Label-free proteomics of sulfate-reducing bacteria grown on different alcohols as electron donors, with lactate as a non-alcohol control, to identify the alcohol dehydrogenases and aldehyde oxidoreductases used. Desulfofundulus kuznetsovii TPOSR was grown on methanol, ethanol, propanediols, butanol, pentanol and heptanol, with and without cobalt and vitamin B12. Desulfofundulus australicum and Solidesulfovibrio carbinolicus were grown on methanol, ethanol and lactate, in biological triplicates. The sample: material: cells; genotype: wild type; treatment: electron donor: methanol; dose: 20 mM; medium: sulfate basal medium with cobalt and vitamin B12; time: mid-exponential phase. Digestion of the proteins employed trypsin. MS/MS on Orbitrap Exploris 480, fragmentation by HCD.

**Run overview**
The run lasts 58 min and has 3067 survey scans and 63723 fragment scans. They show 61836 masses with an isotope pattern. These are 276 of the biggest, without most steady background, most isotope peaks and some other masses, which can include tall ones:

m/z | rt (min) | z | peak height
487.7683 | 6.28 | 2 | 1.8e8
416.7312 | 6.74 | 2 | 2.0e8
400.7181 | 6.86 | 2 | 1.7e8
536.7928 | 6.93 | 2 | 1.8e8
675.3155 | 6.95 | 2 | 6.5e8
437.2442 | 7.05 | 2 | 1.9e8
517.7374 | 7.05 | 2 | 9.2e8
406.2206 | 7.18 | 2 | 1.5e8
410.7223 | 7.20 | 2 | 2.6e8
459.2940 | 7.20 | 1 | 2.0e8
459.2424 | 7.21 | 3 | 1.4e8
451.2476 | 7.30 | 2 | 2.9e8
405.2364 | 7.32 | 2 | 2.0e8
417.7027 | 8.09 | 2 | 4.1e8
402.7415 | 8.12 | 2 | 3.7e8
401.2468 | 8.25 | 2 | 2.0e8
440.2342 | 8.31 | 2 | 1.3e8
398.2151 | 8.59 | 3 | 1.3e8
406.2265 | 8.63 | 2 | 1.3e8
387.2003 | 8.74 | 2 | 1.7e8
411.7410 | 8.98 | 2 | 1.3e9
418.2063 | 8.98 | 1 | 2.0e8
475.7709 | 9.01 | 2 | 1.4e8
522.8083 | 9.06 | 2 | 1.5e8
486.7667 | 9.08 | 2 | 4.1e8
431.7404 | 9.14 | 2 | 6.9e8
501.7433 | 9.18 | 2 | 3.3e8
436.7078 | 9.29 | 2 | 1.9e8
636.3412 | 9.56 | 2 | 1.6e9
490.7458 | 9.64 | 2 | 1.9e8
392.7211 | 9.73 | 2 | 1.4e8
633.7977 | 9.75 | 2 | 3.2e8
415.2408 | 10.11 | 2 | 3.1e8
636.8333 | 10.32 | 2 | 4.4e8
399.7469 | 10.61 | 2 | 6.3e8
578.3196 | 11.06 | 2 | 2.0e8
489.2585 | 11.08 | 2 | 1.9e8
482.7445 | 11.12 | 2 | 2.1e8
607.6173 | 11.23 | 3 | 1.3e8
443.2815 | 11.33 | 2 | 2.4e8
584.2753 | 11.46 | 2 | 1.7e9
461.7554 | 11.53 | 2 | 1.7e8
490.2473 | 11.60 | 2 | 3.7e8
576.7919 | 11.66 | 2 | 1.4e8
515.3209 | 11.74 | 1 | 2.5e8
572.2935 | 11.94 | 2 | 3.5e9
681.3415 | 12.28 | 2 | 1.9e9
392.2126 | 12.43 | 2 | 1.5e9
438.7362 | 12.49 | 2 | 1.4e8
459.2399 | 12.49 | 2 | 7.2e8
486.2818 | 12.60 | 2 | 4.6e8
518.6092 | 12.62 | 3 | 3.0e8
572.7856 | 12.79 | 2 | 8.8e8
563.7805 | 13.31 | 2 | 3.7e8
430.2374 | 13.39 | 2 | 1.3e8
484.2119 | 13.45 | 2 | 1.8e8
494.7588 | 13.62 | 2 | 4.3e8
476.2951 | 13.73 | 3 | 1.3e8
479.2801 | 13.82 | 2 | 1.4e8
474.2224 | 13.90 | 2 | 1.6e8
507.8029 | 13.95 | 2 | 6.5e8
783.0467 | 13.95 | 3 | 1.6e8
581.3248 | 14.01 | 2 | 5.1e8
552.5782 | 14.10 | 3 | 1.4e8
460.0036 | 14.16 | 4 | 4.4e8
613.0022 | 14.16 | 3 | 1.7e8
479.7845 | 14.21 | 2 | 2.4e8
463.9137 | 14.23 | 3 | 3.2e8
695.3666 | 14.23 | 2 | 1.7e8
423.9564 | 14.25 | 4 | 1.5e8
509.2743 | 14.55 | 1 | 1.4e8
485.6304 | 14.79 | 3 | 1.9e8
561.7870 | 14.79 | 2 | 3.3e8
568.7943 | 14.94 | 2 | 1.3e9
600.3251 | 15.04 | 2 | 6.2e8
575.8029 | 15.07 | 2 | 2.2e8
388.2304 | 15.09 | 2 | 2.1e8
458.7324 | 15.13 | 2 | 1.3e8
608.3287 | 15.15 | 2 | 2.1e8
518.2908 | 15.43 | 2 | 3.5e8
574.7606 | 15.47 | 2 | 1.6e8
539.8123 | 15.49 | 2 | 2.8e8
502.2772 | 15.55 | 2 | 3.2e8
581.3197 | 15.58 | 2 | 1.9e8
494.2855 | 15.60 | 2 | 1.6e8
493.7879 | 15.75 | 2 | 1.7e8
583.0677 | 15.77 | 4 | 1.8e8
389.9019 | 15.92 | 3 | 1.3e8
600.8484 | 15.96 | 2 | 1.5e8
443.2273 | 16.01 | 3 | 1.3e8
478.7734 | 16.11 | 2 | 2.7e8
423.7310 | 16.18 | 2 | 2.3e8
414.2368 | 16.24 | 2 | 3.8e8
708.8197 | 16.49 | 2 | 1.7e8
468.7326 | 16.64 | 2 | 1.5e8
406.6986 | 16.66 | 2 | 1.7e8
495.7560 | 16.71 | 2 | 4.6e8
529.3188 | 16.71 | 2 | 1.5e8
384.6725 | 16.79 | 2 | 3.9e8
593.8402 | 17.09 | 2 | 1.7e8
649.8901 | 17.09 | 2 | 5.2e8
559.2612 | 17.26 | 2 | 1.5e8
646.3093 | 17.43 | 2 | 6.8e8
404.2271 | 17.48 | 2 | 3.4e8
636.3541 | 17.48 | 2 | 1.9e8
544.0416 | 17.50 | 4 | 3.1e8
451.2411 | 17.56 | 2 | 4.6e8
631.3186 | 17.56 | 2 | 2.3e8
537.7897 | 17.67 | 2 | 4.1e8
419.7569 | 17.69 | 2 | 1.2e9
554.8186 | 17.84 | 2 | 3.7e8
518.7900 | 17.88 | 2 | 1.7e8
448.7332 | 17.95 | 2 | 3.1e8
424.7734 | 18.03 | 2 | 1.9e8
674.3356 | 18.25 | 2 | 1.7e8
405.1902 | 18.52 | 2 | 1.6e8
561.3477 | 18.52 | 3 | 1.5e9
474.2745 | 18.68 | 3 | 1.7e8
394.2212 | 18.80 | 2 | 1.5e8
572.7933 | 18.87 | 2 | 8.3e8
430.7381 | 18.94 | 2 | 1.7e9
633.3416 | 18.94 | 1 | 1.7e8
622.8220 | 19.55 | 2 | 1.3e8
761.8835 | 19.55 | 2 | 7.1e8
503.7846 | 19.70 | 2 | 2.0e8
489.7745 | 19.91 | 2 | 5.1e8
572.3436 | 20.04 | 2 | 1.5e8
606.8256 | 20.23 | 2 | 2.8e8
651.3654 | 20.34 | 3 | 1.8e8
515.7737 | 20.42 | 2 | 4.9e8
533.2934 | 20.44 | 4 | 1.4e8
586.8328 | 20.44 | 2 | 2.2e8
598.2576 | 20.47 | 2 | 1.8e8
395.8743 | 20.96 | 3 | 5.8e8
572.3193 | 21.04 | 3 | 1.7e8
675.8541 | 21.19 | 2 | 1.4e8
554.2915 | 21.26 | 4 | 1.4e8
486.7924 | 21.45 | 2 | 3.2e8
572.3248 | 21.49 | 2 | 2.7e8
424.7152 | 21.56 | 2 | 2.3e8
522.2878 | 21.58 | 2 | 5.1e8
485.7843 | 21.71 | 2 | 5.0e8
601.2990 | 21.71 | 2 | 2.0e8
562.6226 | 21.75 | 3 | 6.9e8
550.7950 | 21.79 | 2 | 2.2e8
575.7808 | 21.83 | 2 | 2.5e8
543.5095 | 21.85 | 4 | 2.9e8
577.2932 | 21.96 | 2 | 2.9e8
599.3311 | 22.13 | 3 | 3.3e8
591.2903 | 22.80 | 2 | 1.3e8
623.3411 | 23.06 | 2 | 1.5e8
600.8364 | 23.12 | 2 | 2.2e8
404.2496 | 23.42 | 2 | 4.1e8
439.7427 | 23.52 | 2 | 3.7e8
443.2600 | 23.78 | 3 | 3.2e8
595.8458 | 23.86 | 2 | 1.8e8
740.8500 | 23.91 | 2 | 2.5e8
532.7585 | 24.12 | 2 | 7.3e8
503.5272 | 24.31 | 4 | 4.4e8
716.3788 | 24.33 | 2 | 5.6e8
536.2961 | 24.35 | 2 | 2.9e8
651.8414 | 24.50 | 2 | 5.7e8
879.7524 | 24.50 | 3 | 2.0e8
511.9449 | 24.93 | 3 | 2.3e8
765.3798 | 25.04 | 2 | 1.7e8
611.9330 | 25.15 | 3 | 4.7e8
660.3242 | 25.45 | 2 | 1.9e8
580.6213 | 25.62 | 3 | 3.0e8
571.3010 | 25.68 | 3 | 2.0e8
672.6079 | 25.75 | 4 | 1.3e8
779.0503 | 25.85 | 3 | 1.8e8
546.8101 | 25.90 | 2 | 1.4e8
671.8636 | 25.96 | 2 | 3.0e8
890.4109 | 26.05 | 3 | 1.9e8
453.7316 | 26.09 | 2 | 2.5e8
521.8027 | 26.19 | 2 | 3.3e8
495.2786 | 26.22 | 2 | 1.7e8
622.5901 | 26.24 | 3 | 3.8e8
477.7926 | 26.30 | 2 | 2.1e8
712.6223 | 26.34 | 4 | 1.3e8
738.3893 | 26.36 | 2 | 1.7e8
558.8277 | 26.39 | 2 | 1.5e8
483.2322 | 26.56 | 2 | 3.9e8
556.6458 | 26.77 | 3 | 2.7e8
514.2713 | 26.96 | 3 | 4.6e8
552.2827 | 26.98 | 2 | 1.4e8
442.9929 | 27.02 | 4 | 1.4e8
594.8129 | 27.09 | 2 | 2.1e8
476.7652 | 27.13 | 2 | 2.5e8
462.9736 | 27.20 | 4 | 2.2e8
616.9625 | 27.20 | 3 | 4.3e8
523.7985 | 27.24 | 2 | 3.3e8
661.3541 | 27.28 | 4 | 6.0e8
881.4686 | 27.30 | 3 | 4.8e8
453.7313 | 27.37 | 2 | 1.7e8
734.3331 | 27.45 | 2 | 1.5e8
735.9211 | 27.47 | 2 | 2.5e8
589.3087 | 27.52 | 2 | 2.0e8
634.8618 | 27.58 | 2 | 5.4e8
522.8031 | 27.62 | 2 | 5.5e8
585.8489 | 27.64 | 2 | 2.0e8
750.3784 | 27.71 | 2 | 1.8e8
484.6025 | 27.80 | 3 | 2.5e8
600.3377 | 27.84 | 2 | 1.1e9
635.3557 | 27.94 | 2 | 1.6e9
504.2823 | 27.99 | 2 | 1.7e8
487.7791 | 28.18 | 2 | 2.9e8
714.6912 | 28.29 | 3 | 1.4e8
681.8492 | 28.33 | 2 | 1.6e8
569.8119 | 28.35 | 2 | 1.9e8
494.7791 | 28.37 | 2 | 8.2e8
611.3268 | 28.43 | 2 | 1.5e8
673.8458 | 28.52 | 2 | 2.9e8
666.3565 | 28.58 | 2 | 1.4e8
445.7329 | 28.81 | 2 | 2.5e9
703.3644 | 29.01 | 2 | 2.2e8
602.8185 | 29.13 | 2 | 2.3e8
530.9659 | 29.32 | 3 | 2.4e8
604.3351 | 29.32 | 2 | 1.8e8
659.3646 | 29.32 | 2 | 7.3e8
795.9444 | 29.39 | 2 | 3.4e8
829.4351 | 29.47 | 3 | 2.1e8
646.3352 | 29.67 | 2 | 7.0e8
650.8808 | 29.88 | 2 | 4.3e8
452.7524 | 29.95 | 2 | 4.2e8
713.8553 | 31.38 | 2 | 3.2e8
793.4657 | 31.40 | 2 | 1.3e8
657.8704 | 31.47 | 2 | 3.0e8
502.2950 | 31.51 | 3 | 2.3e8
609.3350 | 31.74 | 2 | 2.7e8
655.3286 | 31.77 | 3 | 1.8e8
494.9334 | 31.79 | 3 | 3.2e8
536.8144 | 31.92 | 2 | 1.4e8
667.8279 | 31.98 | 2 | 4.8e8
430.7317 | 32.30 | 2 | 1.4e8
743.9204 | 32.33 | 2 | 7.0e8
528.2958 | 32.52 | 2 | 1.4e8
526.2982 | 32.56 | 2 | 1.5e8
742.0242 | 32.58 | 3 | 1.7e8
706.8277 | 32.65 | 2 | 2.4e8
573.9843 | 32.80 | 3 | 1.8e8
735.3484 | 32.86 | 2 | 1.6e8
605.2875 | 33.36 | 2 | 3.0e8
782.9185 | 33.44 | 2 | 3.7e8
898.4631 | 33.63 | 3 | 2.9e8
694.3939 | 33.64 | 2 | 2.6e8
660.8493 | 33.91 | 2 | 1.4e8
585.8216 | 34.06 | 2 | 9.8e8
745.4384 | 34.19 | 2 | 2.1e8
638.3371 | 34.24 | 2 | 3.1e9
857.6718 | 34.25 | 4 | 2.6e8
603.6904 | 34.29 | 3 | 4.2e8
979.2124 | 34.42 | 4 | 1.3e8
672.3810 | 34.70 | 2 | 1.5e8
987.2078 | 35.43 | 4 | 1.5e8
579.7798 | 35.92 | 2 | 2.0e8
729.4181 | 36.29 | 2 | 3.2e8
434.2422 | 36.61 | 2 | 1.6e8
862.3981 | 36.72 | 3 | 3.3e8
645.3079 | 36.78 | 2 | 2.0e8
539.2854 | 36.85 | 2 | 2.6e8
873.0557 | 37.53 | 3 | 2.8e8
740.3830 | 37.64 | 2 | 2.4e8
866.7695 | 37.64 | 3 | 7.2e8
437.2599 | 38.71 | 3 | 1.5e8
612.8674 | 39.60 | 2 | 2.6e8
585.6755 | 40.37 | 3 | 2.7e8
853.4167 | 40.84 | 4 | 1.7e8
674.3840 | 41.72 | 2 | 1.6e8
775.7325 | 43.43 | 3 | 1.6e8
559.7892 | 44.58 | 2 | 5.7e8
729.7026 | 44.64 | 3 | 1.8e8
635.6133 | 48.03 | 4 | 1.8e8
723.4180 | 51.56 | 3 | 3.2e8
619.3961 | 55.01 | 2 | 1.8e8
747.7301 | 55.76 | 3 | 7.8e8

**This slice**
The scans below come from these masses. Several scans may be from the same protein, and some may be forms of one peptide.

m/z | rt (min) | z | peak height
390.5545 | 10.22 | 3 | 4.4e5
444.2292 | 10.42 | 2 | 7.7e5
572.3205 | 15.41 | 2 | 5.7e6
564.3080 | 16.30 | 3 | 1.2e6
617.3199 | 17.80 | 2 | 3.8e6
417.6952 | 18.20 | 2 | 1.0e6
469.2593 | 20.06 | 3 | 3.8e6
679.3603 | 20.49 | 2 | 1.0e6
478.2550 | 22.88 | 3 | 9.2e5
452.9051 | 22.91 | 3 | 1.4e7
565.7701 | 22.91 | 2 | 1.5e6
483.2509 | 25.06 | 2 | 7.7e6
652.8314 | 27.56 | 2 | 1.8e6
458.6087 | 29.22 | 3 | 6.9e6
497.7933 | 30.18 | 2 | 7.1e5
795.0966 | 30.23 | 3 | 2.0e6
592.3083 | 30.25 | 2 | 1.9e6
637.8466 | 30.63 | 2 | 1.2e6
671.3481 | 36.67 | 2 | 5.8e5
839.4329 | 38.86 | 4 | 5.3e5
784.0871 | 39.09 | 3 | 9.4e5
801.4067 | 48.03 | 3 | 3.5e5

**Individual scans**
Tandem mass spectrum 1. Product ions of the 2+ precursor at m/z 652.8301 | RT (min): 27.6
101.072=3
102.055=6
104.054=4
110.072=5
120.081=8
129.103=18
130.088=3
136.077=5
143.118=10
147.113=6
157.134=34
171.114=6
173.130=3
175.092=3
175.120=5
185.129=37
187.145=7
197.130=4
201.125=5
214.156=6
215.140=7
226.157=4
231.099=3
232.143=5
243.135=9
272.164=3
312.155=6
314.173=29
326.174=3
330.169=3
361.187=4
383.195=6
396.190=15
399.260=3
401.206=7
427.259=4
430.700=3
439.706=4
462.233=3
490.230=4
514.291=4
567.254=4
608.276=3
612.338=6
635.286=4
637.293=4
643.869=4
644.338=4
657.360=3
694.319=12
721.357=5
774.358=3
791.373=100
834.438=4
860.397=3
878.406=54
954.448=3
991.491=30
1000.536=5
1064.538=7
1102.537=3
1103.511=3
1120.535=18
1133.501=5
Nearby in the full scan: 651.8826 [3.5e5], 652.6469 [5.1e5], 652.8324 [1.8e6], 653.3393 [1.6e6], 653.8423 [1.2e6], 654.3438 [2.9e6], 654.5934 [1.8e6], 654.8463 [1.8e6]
Peptide matches:
#1 ALELSPGFEEGR | very strong, 99%
Source protein: Response regulator (C3Y92_13530, A0A4P6HS63, Solidesulfovibrio carbinolicus)
Peak labels:
175.12  y1
232.14  y2
361.19  y3
490.23  y4
637.29  y5
694.32  y6
791.37  y7
396.19  y7(2+)
878.41  y8
439.71  y8(2+)
991.49  y9
1120.54  y10
185.13  b2
314.17  b3
427.26  b4
514.29  b5
860.40  y8-18
430.70  y8-18(2+)
1103.51  y10-17
157.13  a2
399.26  a4
173.13  int LS-28
201.13  int LS
215.14  int LE-28
243.14  int LE
312.16  int ELS-18
330.17  int ELS
102.06  imm. E
120.08  imm. F

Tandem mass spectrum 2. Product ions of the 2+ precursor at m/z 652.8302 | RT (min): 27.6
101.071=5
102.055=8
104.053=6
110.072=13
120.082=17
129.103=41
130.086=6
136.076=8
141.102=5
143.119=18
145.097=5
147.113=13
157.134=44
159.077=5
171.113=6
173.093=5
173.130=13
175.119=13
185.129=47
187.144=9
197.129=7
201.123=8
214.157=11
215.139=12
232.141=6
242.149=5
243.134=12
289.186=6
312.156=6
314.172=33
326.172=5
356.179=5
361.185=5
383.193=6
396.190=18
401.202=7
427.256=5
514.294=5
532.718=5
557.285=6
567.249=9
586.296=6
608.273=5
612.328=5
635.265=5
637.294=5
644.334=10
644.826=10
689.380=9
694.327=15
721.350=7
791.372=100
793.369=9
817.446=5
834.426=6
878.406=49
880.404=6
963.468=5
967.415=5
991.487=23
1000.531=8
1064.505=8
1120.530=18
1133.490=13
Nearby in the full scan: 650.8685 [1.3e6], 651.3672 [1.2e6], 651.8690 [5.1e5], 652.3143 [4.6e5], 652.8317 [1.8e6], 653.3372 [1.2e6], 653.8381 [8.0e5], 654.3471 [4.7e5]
Same precursor as scan 1 and at about the same time. Shared peaks include scan 1's y3, y5, y6, y7, y7(2+), y8, y9 and y10.
Peptide matches:
#1 ALELSPGFEEGR | very strong, 99%
Source protein: Response regulator (C3Y92_13530, A0A4P6HS63, Solidesulfovibrio carbinolicus)
Peak labels:
175.12  y1
232.14  y2
361.19  y3
637.29  y5
694.33  y6
791.37  y7
396.19  y7(2+)
878.41  y8
991.49  y9
1120.53  y10
185.13  b2
314.17  b3
427.26  b4
514.29  b5
157.13  a2
173.13  int LS-28
201.12  int LS
215.14  int LE-28
243.13  int LE
102.06  imm. E
120.08  imm. F

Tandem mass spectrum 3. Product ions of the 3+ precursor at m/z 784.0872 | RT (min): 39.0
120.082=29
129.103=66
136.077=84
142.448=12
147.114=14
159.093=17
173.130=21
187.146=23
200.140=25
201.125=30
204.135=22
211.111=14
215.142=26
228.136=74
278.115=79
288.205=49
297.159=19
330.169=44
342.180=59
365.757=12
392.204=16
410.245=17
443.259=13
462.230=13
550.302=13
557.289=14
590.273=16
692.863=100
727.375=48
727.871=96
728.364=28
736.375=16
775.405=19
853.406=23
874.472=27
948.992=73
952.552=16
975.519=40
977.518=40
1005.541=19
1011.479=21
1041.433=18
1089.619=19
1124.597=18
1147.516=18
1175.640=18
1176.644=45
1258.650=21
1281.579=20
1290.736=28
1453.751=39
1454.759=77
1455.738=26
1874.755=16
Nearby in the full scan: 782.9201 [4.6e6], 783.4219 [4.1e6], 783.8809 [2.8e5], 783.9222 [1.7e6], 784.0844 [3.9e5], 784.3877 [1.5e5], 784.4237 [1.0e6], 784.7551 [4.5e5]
Peptide matches:
#1 INNLSLEIPVFEKTSDAFANK | strong, 90%
Source protein: ABC transporter domain-containing protein (C3Y92_20050, A0A4P6HS91, Solidesulfovibrio carbinolicus)
Peak labels:
147.11  y1
550.30  y5
853.41  y8
1453.75  y13
727.38  y13(2+)
228.14  b2
342.18  b3
129.10  y1-18
775.41  y14-17(2+)
211.11  b2-17
200.14  a2
330.17  int SLE
120.08  imm. F

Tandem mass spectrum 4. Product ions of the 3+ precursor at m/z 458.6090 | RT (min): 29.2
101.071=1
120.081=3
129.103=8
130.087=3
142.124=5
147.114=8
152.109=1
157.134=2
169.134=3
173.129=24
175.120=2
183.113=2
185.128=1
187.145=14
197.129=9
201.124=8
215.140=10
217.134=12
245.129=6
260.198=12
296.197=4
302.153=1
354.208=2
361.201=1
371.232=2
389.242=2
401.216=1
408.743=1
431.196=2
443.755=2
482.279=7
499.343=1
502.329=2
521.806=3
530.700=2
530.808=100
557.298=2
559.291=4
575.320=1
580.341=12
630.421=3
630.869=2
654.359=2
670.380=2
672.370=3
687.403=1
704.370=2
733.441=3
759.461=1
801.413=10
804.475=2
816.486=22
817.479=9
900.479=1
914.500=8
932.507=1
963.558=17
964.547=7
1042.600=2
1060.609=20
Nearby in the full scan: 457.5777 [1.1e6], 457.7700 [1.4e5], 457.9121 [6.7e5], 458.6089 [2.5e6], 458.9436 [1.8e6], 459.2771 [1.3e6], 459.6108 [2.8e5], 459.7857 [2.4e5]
Peptide matches:
#1 ITVPFGEKIEIK | very strong, 99%
Source protein: DUF4115 domain-containing protein (C3Y92_09955, A0A4P6HNC2, Solidesulfovibrio carbinolicus)
Peak labels:
147.11  y1
260.20  y2
389.24  y3
502.33  y4
630.42  y5
759.46  y6
816.49  y7
408.74  y7(2+)
963.56  y8
482.28  y8(2+)
1060.61  y9
530.81  y9(2+)
354.21  y9(3+)
580.34  y10(2+)
630.87  y11(2+)
215.14  b2
129.10  y1-18
130.09  y1-17
371.23  y3-18
1042.60  y9-18
521.81  y9-18(2+)
197.13  b2-18
296.20  b3-18
187.15  a2
173.13  int TV-28
183.11  int TV-18
201.12  int TV
217.13  int PF-28
245.13  int PF
302.15  int PFG
431.20  int PFGE
559.29  int PFGEK
672.37  int PFGEKI
120.08  imm. F

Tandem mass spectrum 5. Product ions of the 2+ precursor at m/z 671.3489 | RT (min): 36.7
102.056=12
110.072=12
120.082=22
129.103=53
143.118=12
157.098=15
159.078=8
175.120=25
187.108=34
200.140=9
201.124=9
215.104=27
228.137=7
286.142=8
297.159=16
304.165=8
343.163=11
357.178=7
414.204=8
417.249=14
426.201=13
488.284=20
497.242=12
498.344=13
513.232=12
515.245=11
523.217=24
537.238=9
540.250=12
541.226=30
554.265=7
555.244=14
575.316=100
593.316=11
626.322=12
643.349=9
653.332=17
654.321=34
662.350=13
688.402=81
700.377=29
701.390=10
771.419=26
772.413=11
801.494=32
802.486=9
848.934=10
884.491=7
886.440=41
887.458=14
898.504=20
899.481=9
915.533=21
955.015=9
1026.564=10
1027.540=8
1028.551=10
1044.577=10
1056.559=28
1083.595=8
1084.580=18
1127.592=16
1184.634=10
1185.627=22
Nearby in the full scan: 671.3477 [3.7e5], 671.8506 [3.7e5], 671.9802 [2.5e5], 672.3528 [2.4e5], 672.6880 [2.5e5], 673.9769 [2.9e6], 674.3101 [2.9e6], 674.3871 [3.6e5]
Peptide matches:
#1 DVAGLDAPELWR | very strong, 99%
Source protein: Cobalamin biosynthesis protein CobD (cobD, A0A4P6I093, Solidesulfovibrio carbinolicus)
Peak labels:
175.12  y1
700.38  y5
771.42  y6
886.44  y7
1056.56  y9
1127.59  y10
215.10  b2
286.14  b3
343.16  b4
187.11  a2
662.35  precursor-18(2+)
228.14  int VAG
357.18  int AGLD
102.06  imm. E

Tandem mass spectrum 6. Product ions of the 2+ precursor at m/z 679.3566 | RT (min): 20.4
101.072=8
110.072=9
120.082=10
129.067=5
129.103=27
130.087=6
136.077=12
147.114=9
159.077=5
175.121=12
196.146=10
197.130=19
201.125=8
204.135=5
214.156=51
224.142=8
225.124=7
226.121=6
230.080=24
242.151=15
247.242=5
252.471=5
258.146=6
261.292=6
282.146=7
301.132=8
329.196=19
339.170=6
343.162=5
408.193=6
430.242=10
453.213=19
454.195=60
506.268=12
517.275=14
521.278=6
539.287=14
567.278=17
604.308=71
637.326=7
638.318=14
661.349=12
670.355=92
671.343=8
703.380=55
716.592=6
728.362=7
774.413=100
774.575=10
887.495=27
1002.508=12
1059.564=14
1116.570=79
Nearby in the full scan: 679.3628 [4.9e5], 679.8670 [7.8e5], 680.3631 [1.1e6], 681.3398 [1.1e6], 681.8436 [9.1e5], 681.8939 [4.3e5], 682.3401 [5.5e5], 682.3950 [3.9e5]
Peptide matches:
#1 QLGGDIAVSSTPGR | strong, 90%
Source protein: histidine kinase (C3Y92_18475, A0A4P6HPS8, Solidesulfovibrio carbinolicus)
Peak labels:
175.12  y1
329.20  y3
430.24  y4
517.28  y5
604.31  y6
703.38  y7
774.41  y8
887.50  y9
1002.51  y10
1059.56  y11
1116.57  y12
242.15  b2
521.28  y11-18(2+)
224.14  b2-18
225.12  b2-17
282.15  b3-17
339.17  b4-17
453.21  b5-18
454.20  b5-17
567.28  b6-17
637.33  b7-18
638.32  b7-17
101.07  a1
214.16  a2
670.36  precursor-18(2+)
230.08  int GGD
258.15  int AVS
343.16  int LGGD

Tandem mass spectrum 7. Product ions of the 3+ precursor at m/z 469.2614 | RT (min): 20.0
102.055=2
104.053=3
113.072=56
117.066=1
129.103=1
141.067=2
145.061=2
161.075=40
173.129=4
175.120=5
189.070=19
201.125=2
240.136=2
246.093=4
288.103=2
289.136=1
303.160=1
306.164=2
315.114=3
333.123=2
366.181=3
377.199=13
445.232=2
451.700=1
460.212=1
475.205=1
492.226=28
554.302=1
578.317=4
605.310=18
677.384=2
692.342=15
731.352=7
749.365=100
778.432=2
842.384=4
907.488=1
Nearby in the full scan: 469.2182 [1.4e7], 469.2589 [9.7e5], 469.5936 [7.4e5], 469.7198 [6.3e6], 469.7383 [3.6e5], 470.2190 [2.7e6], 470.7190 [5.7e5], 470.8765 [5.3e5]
Peptide matches:
#1 QGLSLETVSDKTK | strong, 90%
Source protein: DUF4115 domain-containing protein (C3Y92_09955, A0A4P6HNC2, Solidesulfovibrio carbinolicus)
Peak labels:
578.32  y5
677.38  y6
778.43  y7
907.49  y8
554.30  y10(2+)
129.10  y1-18
445.23  y8-18(2+)
102.06  imm. E
Likely also present: GMGSIDAMR, charge 2, m/z 469.22; its peaks: y1 175.12, b2 189.07, b3 246.09, y2 306.16, b4 333.12, y3 377.20, y4 492.23, y5 605.31, y6 692.34, y7 749.37

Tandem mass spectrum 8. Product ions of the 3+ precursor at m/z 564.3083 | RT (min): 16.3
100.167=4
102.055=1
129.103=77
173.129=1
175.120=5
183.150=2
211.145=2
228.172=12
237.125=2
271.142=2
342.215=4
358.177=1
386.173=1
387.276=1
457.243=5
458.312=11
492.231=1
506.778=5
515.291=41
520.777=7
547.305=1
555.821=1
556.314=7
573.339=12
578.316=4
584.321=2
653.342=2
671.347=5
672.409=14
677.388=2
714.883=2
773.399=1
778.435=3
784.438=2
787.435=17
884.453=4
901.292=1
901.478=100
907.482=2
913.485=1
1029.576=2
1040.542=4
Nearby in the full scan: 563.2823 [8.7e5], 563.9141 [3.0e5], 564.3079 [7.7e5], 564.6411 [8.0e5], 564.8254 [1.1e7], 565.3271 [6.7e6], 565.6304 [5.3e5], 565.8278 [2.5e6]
Against scan 7, the neutral mass is about 285.14 Da heavier. The peaks in common include scan 7's y5, y6, y7 and y8.
Peptide matches:
#1 ERQGLSLETVSDKTK | strong, 90%
Source protein: DUF4115 domain-containing protein (C3Y92_09955, A0A4P6HNC2, Solidesulfovibrio carbinolicus)
Peak labels:
578.32  y5
677.39  y6
778.44  y7
907.48  y8
584.32  b5
671.35  b6
784.44  b7
913.49  b8
457.24  b8(2+)
129.10  y1-18
653.34  b6-18
102.06  a1
Likely also present: VKNDVDALVR, charge 2, m/z 564.83; its peaks: y1 175.12, b2 228.17, b3 342.22, y3 387.28, y4 458.31, b5 556.31, y5 573.34, y6 672.41, y7 787.44, y8 901.48, y9 1029.58

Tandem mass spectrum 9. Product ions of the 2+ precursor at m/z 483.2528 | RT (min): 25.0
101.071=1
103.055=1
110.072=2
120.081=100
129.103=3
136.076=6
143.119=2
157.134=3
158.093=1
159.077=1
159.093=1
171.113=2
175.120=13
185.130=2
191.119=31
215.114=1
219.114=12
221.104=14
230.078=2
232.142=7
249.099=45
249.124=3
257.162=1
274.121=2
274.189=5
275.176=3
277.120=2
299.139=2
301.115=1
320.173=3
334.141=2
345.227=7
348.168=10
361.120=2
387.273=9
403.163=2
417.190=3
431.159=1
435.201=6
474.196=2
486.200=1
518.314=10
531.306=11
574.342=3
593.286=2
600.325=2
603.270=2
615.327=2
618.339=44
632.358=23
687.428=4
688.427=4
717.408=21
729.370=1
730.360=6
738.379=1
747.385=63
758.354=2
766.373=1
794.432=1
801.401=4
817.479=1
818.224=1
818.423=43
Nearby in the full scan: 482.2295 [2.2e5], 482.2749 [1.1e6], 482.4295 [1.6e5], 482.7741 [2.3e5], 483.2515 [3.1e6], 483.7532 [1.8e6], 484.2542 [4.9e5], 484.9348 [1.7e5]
Peptide matches:
#1 FADNMLVR | very strong, 99%
Source protein: DUF4115 domain-containing protein (C3Y92_09955, A0A4P6HNC2, Solidesulfovibrio carbinolicus)
Peak labels:
175.12  y1
274.19  y2
387.27  y3
518.31  y4
632.36  y5
747.39  y6
818.42  y7
219.11  b2
334.14  b3
158.09  y1-17
257.16  y2-17
615.33  y5-17
729.37  y6-18
730.36  y6-17
801.40  y7-17
431.16  b4-17
191.12  a2
230.08  int DN
301.12  int ADN
361.12  int DNM
120.08  imm. F

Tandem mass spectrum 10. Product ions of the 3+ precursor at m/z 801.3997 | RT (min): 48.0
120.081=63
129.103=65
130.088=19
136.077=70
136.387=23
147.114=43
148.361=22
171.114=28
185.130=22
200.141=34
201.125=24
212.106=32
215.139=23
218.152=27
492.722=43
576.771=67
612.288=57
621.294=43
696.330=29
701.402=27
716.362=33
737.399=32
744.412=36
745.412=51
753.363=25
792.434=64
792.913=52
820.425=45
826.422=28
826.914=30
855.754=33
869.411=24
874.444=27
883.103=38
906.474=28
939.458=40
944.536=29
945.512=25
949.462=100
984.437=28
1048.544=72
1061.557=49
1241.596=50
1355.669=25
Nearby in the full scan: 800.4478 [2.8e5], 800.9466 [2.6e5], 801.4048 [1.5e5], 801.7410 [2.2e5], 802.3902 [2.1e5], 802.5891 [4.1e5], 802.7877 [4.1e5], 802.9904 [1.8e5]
Peptide matches:
#1 TPDGRGDAVDVSALVEEMAGLTAK | strong, 90%
Source protein: histidine kinase (C3Y92_18475, A0A4P6HPS8, Solidesulfovibrio carbinolicus)
Peak labels:
147.11  y1
218.15  y2
820.43  y8
949.46  y9
1048.54  y10
869.41  b9
984.44  b10
492.72  b10(2+)
1241.60  b13
621.29  b13(2+)
129.10  y1-18
130.09  y1-17
200.14  y2-18
201.13  y2-17
576.77  b12-18(2+)
612.29  b13-18(2+)
171.11  a2

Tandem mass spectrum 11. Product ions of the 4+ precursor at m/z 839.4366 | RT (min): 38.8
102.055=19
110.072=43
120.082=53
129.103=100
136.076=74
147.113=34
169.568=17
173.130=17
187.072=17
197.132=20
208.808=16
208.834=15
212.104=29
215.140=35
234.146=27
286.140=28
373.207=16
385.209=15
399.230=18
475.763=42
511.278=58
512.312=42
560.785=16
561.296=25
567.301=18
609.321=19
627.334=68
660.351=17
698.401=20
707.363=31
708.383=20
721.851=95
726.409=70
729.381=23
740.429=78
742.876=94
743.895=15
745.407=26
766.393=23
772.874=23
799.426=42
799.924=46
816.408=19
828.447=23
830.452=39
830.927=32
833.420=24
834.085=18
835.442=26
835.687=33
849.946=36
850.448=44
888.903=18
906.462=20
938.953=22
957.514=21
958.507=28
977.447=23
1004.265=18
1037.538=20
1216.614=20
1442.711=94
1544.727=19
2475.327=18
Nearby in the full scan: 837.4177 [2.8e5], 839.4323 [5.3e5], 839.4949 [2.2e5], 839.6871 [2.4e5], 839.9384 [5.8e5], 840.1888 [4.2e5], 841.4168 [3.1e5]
Peptide matches:
#1 KSGDLAGALHAYTQALTLTPEDENIHFNISK | strong, 90%
Source protein: Response regulator (C3Y92_13530, A0A4P6HS63, Solidesulfovibrio carbinolicus)
Peak labels:
147.11  y1
234.15  y2
745.41  y6
373.21  y6(2+)
1216.61  y10
1442.71  y12
721.85  y12(2+)
475.76  b10(2+)
511.28  b11(2+)
707.36  b14(2+)
742.88  b15(2+)
799.43  b16(2+)
849.95  b17(2+)
129.10  y1-18
286.14  int GDL
102.06  imm. E
110.07  imm. H
120.08  imm. F
136.08  imm. Y
799.92  b16(2+) iso1
850.45  b17(2+) iso1

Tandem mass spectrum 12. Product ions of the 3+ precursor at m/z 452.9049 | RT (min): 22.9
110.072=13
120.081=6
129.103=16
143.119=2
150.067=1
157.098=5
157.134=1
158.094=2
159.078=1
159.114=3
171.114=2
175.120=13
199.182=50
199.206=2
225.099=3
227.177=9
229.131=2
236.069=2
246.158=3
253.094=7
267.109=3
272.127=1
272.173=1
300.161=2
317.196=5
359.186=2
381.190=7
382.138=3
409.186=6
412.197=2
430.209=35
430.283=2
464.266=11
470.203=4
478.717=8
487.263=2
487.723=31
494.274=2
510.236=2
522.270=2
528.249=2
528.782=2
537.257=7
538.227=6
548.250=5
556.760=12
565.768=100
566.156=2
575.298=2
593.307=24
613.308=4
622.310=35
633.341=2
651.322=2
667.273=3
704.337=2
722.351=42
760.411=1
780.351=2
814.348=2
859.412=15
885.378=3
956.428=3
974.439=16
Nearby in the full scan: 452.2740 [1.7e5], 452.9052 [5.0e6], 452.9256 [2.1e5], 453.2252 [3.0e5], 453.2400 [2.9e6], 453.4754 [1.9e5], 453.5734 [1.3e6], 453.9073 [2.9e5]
Peptide matches:
#1 LLGVDHEEFAAR | very strong, 99%
Source protein: DUF4115 domain-containing protein (C3Y92_09955, A0A4P6HNC2, Solidesulfovibrio carbinolicus)
Peak labels:
175.12  y1
246.16  y2
317.20  y3
464.27  y4
593.31  y5
722.35  y6
859.41  y7
430.21  y7(2+)
974.44  y8
487.72  y8(2+)
537.26  y9(2+)
565.77  y10(2+)
622.31  y11(2+)
227.18  b2
158.09  y1-17
229.13  y2-17
575.30  y5-18
704.34  y6-18
956.43  y8-18
478.72  y8-18(2+)
528.25  y9-18(2+)
556.76  y10-18(2+)
613.31  y11-18(2+)
199.18  a2
129.10  int GV-28
143.12  int LG-28
157.10  int GV
171.11  int LG
225.10  int DH-28
253.09  int DH
267.11  int HE
272.13  int GVD
382.14  int DHE
409.19  int GVDH
110.07  imm. H
120.08  imm. F

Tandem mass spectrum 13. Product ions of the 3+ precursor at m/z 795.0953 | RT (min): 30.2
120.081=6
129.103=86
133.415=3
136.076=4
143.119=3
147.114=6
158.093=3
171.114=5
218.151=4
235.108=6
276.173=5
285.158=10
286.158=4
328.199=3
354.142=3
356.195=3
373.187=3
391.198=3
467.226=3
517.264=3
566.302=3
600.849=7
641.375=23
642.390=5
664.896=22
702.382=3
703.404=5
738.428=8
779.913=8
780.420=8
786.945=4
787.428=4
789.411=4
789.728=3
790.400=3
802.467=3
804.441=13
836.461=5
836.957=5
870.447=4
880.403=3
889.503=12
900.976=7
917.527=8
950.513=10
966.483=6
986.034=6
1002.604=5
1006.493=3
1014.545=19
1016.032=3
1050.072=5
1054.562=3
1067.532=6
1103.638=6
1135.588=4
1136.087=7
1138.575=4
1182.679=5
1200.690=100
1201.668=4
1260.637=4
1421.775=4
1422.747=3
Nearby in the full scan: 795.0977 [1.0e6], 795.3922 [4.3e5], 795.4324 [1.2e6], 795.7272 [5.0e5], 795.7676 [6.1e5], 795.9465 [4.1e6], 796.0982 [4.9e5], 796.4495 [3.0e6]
Peptide matches:
#1 LGNAGAVEIHFDNKLYPLQAGR | very strong, 99%
Source protein: DUF4115 domain-containing protein (C3Y92_09955, A0A4P6HNC2, Solidesulfovibrio carbinolicus)
Peak labels:
641.38  y6
804.44  y7
917.53  y8
1421.78  y12
779.91  y13(2+)
836.46  y14(2+)
900.98  y15(2+)
950.51  y16(2+)
986.03  y17(2+)
1014.55  y18(2+)
1050.07  y19(2+)
1135.59  y21(2+)
171.11  b2
285.16  b3
356.20  b4
158.09  y1-17
286.16  y3-17
702.38  y12-18(2+)
467.23  b6-17
566.30  b7-17
143.12  a2
328.20  a4
789.41  precursor-17(3+)
120.08  imm. F
136.08  imm. Y
780.42  y13(2+) iso1
836.96  y14(2+) iso1
1136.09  y21(2+) iso1
Likely also present: DFKPTLSVTAAELAK, charge 2, m/z 795.95; its peaks: y1 147.11, y2 218.15, b3 391.20, y7 703.40, y8 802.47, y9 889.50, y11 1103.64, y12 1200.69

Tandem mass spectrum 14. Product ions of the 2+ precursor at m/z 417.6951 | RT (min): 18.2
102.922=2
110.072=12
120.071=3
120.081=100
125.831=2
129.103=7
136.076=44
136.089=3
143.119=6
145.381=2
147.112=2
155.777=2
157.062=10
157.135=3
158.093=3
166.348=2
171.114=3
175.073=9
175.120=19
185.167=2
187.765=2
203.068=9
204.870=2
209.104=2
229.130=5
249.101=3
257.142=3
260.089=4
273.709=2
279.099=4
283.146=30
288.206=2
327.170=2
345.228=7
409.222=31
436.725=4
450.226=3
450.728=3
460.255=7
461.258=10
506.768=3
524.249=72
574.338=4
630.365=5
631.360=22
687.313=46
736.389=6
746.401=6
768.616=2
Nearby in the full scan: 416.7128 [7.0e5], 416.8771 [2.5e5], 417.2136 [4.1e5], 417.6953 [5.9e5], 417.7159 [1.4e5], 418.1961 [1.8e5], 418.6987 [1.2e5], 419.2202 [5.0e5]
Peptide matches: unknown

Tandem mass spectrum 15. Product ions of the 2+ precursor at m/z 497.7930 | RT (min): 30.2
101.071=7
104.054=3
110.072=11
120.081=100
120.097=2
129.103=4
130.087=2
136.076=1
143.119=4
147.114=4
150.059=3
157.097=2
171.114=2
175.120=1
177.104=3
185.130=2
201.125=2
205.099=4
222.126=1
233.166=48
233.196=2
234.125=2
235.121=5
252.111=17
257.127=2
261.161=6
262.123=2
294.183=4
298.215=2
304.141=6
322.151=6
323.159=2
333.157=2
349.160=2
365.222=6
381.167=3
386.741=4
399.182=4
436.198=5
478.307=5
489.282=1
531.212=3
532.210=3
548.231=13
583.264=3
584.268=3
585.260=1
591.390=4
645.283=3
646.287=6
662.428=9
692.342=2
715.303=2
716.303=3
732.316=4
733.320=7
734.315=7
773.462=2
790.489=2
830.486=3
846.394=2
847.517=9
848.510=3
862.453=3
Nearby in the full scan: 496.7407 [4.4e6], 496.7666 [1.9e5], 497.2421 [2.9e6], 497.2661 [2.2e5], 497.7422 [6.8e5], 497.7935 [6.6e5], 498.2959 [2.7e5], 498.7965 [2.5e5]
Peptide matches:
#1 FGQAIIAFK | very strong, 99%
Source protein: Response regulator (C3Y92_13530, A0A4P6HS63, Solidesulfovibrio carbinolicus)
Peak labels:
147.11  y1
294.18  y2
365.22  y3
478.31  y4
591.39  y5
662.43  y6
790.49  y7
847.52  y8
205.10  b2
333.16  b3
129.10  y1-18
130.09  y1-17
773.46  y7-17
830.49  y8-17
177.10  a2
489.28  precursor-17(2+)
185.13  int AI
257.13  int GQA
298.22  int AII
101.07  imm. Q
120.08  imm. F

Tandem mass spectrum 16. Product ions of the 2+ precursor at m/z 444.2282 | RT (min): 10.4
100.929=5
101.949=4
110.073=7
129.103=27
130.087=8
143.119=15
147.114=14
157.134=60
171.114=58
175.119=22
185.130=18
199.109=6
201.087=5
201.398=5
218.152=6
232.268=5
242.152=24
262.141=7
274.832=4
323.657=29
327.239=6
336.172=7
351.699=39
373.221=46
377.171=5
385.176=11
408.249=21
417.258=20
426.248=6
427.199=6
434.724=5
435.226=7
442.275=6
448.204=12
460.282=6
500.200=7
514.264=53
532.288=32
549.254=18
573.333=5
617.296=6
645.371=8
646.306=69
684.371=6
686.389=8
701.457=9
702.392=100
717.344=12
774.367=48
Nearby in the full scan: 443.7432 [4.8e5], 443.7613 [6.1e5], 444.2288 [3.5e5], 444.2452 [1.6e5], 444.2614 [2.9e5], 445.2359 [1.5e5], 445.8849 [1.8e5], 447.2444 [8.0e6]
Peptide matches:
#1 LGAPTADDK | very strong, 99%
Source protein: DUF4115 domain-containing protein (C3Y92_09955, A0A4P6HNC2, Solidesulfovibrio carbinolicus)
Peak labels:
147.11  y1
262.14  y2
377.17  y3
448.20  y4
549.25  y5
646.31  y6
323.66  y6(2+)
717.34  y7
774.37  y8
171.11  b2
242.15  b3
129.10  y1-18
130.09  y1-17
143.12  a2
435.23  precursor-18(2+)
385.18  int PTAD
500.20  int PTADD

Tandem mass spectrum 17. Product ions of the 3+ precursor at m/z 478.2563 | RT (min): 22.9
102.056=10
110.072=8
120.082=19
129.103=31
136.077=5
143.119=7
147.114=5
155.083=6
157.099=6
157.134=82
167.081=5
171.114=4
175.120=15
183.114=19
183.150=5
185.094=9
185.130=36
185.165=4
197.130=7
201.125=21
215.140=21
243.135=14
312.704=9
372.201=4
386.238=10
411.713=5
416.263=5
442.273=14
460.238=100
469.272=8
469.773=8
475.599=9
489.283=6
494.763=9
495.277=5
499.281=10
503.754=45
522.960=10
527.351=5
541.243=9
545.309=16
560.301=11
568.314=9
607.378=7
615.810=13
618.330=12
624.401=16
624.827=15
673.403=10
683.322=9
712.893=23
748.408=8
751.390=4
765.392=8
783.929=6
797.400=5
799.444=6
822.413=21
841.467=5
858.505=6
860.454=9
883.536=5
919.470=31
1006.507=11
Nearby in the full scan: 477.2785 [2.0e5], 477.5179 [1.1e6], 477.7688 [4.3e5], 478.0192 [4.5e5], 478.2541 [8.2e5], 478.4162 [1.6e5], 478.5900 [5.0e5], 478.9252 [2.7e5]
Against scan 2, this peptide measures about 128.10 Da heavier. The peaks in common include scan 2's b2. Shifted by that mass, divided by the ion's charge: that scan's y3 to 489.28 (y4 here), y5 to 765.39 (y6 here), y6 to 822.41 (y7 here), y7 to 919.47 (y8 here), y7(2+) to 460.24 (y8(2+) here).
Peptide matches:
#1 ALELSPGFEEGRK | very strong, 99%
Source protein: Response regulator (C3Y92_13530, A0A4P6HS63, Solidesulfovibrio carbinolicus)
Peak labels:
147.11  y1
489.28  y4
618.33  y5
765.39  y6
822.41  y7
411.71  y7(2+)
919.47  y8
460.24  y8(2+)
1006.51  y9
503.75  y9(2+)
560.30  y10(2+)
624.83  y11(2+)
185.13  b2
129.10  y1-18
615.81  y11-18(2+)
157.13  a2
155.08  int PG
157.10  int SP-28
167.08  int SP-18
183.11  int LS-18
185.09  int SP
201.13  int LS
215.14  int LE-28
243.14  int LE
102.06  imm. E
120.08  imm. F

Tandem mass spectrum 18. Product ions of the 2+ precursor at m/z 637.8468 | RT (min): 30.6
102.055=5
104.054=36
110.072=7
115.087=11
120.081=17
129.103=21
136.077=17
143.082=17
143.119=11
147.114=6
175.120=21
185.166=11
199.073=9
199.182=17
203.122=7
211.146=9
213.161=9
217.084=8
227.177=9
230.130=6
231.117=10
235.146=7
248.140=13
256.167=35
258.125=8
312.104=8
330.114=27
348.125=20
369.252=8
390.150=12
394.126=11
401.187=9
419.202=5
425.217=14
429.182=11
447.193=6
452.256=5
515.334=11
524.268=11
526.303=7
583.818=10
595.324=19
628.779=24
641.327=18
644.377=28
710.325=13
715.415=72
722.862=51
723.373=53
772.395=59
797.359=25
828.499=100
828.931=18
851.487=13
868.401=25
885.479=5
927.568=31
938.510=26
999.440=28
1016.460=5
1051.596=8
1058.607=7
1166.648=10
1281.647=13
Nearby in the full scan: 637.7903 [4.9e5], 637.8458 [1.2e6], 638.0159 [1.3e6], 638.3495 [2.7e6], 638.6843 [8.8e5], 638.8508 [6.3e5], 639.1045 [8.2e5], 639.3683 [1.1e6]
Peptide matches:
#1 ESMVLAEQVLR | very strong, 99%
Source protein: histidine kinase (C3Y92_18475, A0A4P6HPS8, Solidesulfovibrio carbinolicus)
Peak labels:
175.12  y1
515.33  y4
644.38  y5
715.42  y6
828.50  y7
927.57  y8
1058.61  y9
217.08  b2
348.13  b3
447.19  b4
199.07  b2-18
330.11  b3-18
429.18  b4-18
102.06  a1
419.20  a4
104.05  imm. M
Likely also present: QFMASWYGER, charge 2, m/z 637.79; its peaks: y5 710.33, y6 797.36, y7 868.40, y8 999.44

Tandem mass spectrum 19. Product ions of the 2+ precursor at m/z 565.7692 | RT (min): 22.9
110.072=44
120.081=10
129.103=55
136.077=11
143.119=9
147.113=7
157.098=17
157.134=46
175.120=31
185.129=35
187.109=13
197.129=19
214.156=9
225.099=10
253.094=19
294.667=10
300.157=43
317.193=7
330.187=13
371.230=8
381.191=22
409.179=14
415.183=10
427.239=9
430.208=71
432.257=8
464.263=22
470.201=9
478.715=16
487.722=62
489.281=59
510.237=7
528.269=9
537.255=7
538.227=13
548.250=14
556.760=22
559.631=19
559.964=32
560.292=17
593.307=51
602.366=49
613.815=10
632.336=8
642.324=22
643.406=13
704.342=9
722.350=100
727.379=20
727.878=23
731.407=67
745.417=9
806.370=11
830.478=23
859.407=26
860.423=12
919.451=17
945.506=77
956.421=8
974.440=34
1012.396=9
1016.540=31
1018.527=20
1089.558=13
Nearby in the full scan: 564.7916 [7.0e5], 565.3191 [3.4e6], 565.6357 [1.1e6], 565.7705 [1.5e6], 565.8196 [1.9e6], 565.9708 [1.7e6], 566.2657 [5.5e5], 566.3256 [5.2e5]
Against scan 12, the neutral mass is about 226.17 Da lighter. The two peak together, so the shorter may have broken off the longer in the ion source. Recurring here: scan 12's y4, y5, y6, y7, y7(2+), y8, y8(2+) and y9(2+).
Peptide matches:
#1 GVDHEEFAAR | very strong, 99%
Source protein: DUF4115 domain-containing protein (C3Y92_09955, A0A4P6HNC2, Solidesulfovibrio carbinolicus)
Peak labels:
175.12  y1
317.19  y3
464.26  y4
593.31  y5
722.35  y6
859.41  y7
430.21  y7(2+)
974.44  y8
487.72  y8(2+)
537.26  y9(2+)
157.10  b2
538.23  b5
956.42  b9
478.72  b9(2+)
704.34  y6-18
129.10  a2
556.76  precursor-18(2+)
225.10  int DH-28
253.09  int DH
110.07  imm. H
120.08  imm. F

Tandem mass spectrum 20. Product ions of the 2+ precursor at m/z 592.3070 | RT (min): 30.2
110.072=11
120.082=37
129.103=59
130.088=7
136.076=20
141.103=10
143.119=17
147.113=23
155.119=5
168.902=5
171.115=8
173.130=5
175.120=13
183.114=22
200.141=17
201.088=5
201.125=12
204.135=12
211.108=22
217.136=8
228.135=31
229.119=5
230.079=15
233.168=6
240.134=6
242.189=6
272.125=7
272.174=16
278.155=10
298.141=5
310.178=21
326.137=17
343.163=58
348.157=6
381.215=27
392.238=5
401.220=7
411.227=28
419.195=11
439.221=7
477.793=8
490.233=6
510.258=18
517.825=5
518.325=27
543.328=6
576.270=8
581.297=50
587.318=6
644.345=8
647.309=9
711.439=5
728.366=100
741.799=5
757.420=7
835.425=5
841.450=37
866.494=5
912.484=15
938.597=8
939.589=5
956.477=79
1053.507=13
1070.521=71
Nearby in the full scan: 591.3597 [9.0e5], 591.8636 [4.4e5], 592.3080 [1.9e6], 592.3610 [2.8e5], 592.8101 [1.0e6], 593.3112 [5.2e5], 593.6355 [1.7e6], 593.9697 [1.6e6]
Peptide matches:
#1 INDLFAEAYK | very strong, 99%
Source protein: Response regulator (C3Y92_13530, A0A4P6HS63, Solidesulfovibrio carbinolicus)
Peak labels:
147.11  y1
310.18  y2
381.22  y3
510.26  y4
581.30  y5
728.37  y6
841.45  y7
956.48  y8
1070.52  y9
228.14  b2
343.16  b3
129.10  y1-18
130.09  y1-17
211.11  b2-17
326.14  b3-17
439.22  b4-17
200.14  a2
201.09  int AE
201.13  int DL-28
229.12  int DL
230.08  int ND
272.13  int AEA
348.16  int FAE
419.20  int FAEA
490.23  int NDLF
120.08  imm. F
136.08  imm. Y

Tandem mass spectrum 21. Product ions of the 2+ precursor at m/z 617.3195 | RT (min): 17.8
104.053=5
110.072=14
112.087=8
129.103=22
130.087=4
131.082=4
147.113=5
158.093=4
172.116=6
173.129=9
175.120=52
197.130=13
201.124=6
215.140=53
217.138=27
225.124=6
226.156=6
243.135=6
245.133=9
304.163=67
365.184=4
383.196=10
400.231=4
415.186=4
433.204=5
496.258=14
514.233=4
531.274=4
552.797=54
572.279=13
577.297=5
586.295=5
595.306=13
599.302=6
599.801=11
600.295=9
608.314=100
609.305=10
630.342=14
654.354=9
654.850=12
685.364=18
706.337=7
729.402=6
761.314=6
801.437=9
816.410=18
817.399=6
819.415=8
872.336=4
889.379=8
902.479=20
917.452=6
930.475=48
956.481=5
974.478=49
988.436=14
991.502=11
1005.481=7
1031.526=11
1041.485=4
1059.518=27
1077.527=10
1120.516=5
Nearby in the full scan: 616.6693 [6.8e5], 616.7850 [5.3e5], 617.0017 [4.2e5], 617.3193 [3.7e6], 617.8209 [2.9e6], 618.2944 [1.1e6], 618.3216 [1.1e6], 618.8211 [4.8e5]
Peptide matches:
#1 EIGTMLREER | very strong, 99%
Source protein: DUF4115 domain-containing protein (C3Y92_09955, A0A4P6HNC2, Solidesulfovibrio carbinolicus)
Peak labels:
175.12  y1
304.16  y2
433.20  y3
991.50  y8
496.26  y8(2+)
552.80  y9(2+)
243.14  b2
801.44  b7
930.48  b8
1059.52  b9
158.09  y1-17
572.28  y4-17
685.36  y5-17
816.41  y6-17
917.45  y7-17
974.48  y8-17
225.12  b2-18
383.20  b4-18
514.23  b5-18
215.14  a2
902.48  a8
1031.53  a9
608.31  precursor-18(2+)
217.14  int ML-28
245.13  int ML
104.05  imm. M
112.09  imm. R-17
Likely also present: LDGEIETDSVR, charge 2, m/z 617.31; its peaks: b4 415.19, y5 577.30, y6 706.34, y10 1120.52

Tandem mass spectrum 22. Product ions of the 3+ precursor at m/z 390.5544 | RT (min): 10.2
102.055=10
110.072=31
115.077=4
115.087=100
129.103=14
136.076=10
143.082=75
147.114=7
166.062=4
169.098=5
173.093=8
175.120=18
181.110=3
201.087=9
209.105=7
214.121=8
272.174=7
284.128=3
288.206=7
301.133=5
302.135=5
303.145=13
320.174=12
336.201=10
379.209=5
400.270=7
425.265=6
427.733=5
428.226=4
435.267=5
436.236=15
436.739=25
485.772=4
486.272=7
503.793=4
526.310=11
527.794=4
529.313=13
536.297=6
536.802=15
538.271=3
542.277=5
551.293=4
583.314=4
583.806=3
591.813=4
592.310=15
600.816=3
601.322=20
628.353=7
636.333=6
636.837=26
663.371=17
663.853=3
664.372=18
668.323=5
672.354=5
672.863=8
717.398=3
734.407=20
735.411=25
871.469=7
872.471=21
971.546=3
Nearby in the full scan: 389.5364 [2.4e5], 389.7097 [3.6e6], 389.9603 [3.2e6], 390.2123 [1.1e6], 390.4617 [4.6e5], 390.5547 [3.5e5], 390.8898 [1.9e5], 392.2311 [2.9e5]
Peptide matches:
#1 YHGALVEKPR | strong, 90%
Source protein: Cobalamin biosynthesis protein CobD (cobD, A0A4P6I093, Solidesulfovibrio carbinolicus)
Peak labels:
175.12  y1
272.17  y2
400.27  y3
529.31  y4
435.27  y8(2+)
503.79  y9(2+)
336.20  y9(3+)
301.13  b2
542.28  b5
102.06  imm. E
110.07  imm. H
136.08  imm. Y

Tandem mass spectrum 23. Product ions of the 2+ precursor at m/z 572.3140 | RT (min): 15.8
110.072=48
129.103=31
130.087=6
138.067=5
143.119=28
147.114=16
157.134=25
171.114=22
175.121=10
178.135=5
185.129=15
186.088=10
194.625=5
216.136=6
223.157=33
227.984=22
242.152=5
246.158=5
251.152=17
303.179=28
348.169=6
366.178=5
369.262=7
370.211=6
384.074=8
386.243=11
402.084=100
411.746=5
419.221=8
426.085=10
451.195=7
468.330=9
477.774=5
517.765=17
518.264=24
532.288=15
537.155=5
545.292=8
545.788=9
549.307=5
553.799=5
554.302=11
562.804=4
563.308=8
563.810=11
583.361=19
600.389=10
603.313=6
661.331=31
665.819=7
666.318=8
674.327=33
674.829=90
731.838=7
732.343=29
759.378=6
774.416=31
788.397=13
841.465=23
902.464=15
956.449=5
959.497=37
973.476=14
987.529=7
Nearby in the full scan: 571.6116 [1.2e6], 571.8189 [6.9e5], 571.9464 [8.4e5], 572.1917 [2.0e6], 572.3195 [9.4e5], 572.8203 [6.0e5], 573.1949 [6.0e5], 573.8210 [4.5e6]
Peptide matches:
#1 ALGQIETQGAR | very strong, 99%
Source protein: histidine kinase (C3Y92_18475, A0A4P6HPS8, Solidesulfovibrio carbinolicus)
Peak labels:
175.12  y1
246.16  y2
303.18  y3
532.29  y5
661.33  y6
774.42  y7
959.50  y9
185.13  b2
242.15  b3
370.21  b4
157.13  a2
563.31  precursor-18(2+)
563.81  precursor-18(2+) iso1

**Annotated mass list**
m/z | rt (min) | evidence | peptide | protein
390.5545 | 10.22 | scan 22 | YHGALVEKPR | cobD
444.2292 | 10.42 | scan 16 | LGAPTADDK | DUF4115 domain-containing protein (A0A4P6HNC2)
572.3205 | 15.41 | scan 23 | ALGQIETQGAR | histidine kinase (A0A4P6HPS8)
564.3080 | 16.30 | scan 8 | ERQGLSLETVSDKTK | DUF4115 domain-containing protein (A0A4P6HNC2)
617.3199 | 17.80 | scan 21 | EIGTMLREER | DUF4115 domain-containing protein (A0A4P6HNC2)
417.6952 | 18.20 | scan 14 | not assigned | -
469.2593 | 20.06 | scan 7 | QGLSLETVSDKTK | DUF4115 domain-containing protein (A0A4P6HNC2)
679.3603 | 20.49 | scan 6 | QLGGDIAVSSTPGR | histidine kinase (A0A4P6HPS8)
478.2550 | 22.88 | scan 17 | ALELSPGFEEGRK | Response regulator (A0A4P6HS63)
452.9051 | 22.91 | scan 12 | LLGVDHEEFAAR | DUF4115 domain-containing protein (A0A4P6HNC2)
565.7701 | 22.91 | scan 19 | GVDHEEFAAR | DUF4115 domain-containing protein (A0A4P6HNC2)
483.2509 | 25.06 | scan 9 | FADNMLVR | DUF4115 domain-containing protein (A0A4P6HNC2)
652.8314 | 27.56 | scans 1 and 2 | ALELSPGFEEGR | Response regulator (A0A4P6HS63)
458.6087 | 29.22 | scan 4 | ITVPFGEKIEIK | DUF4115 domain-containing protein (A0A4P6HNC2)
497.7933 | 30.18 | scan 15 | FGQAIIAFK | Response regulator (A0A4P6HS63)
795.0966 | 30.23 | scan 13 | LGNAGAVEIHFDNKLYPLQAGR | DUF4115 domain-containing protein (A0A4P6HNC2)
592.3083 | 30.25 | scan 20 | INDLFAEAYK | Response regulator (A0A4P6HS63)
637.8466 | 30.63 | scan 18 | ESMVLAEQVLR | histidine kinase (A0A4P6HPS8)
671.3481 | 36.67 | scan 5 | DVAGLDAPELWR | cobD
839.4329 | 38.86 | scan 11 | KSGDLAGALHAYTQALTLTPEDENIHFNISK | Response regulator (A0A4P6HS63)
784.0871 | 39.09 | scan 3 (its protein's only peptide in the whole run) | INNLSLEIPVFEKTSDAFANK | ABC transporter domain-containing protein (A0A4P6HS91) (rests on one peptide)
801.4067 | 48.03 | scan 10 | TPDGRGDAVDVSALVEEMAGLTAK | histidine kinase (A0A4P6HPS8)

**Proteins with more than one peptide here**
- Scans 1, 2, 11, 15, 17 and 20: 5 peptides of Response regulator (C3Y92_13530, A0A4P6HS63, Solidesulfovibrio carbinolicus). These scans cover residues 185-193, 198-207, 269-299 and 317-329 of its 358 residues.
- Scans 4, 7, 8, 9, 12, 13, 16, 19 and 21: 9 peptides of DUF4115 domain-containing protein (C3Y92_09955, A0A4P6HNC2, Solidesulfovibrio carbinolicus). These scans cover residues 5-29, 62-73, 219-227, 310-339 and 440-451 of its 483 residues.
- Scans 5 and 22: 2 peptides of Cobalamin biosynthesis protein CobD (cobD, A0A4P6I093, Solidesulfovibrio carbinolicus). These scans cover residues 124-135 and 261-270 of its 313 residues.
- Scans 6, 10, 18 and 23: 4 peptides of histidine kinase (C3Y92_18475, A0A4P6HPS8, Solidesulfovibrio carbinolicus). These scans cover residues 75-85, 138-148, 162-185 and 291-304 of its 318 residues.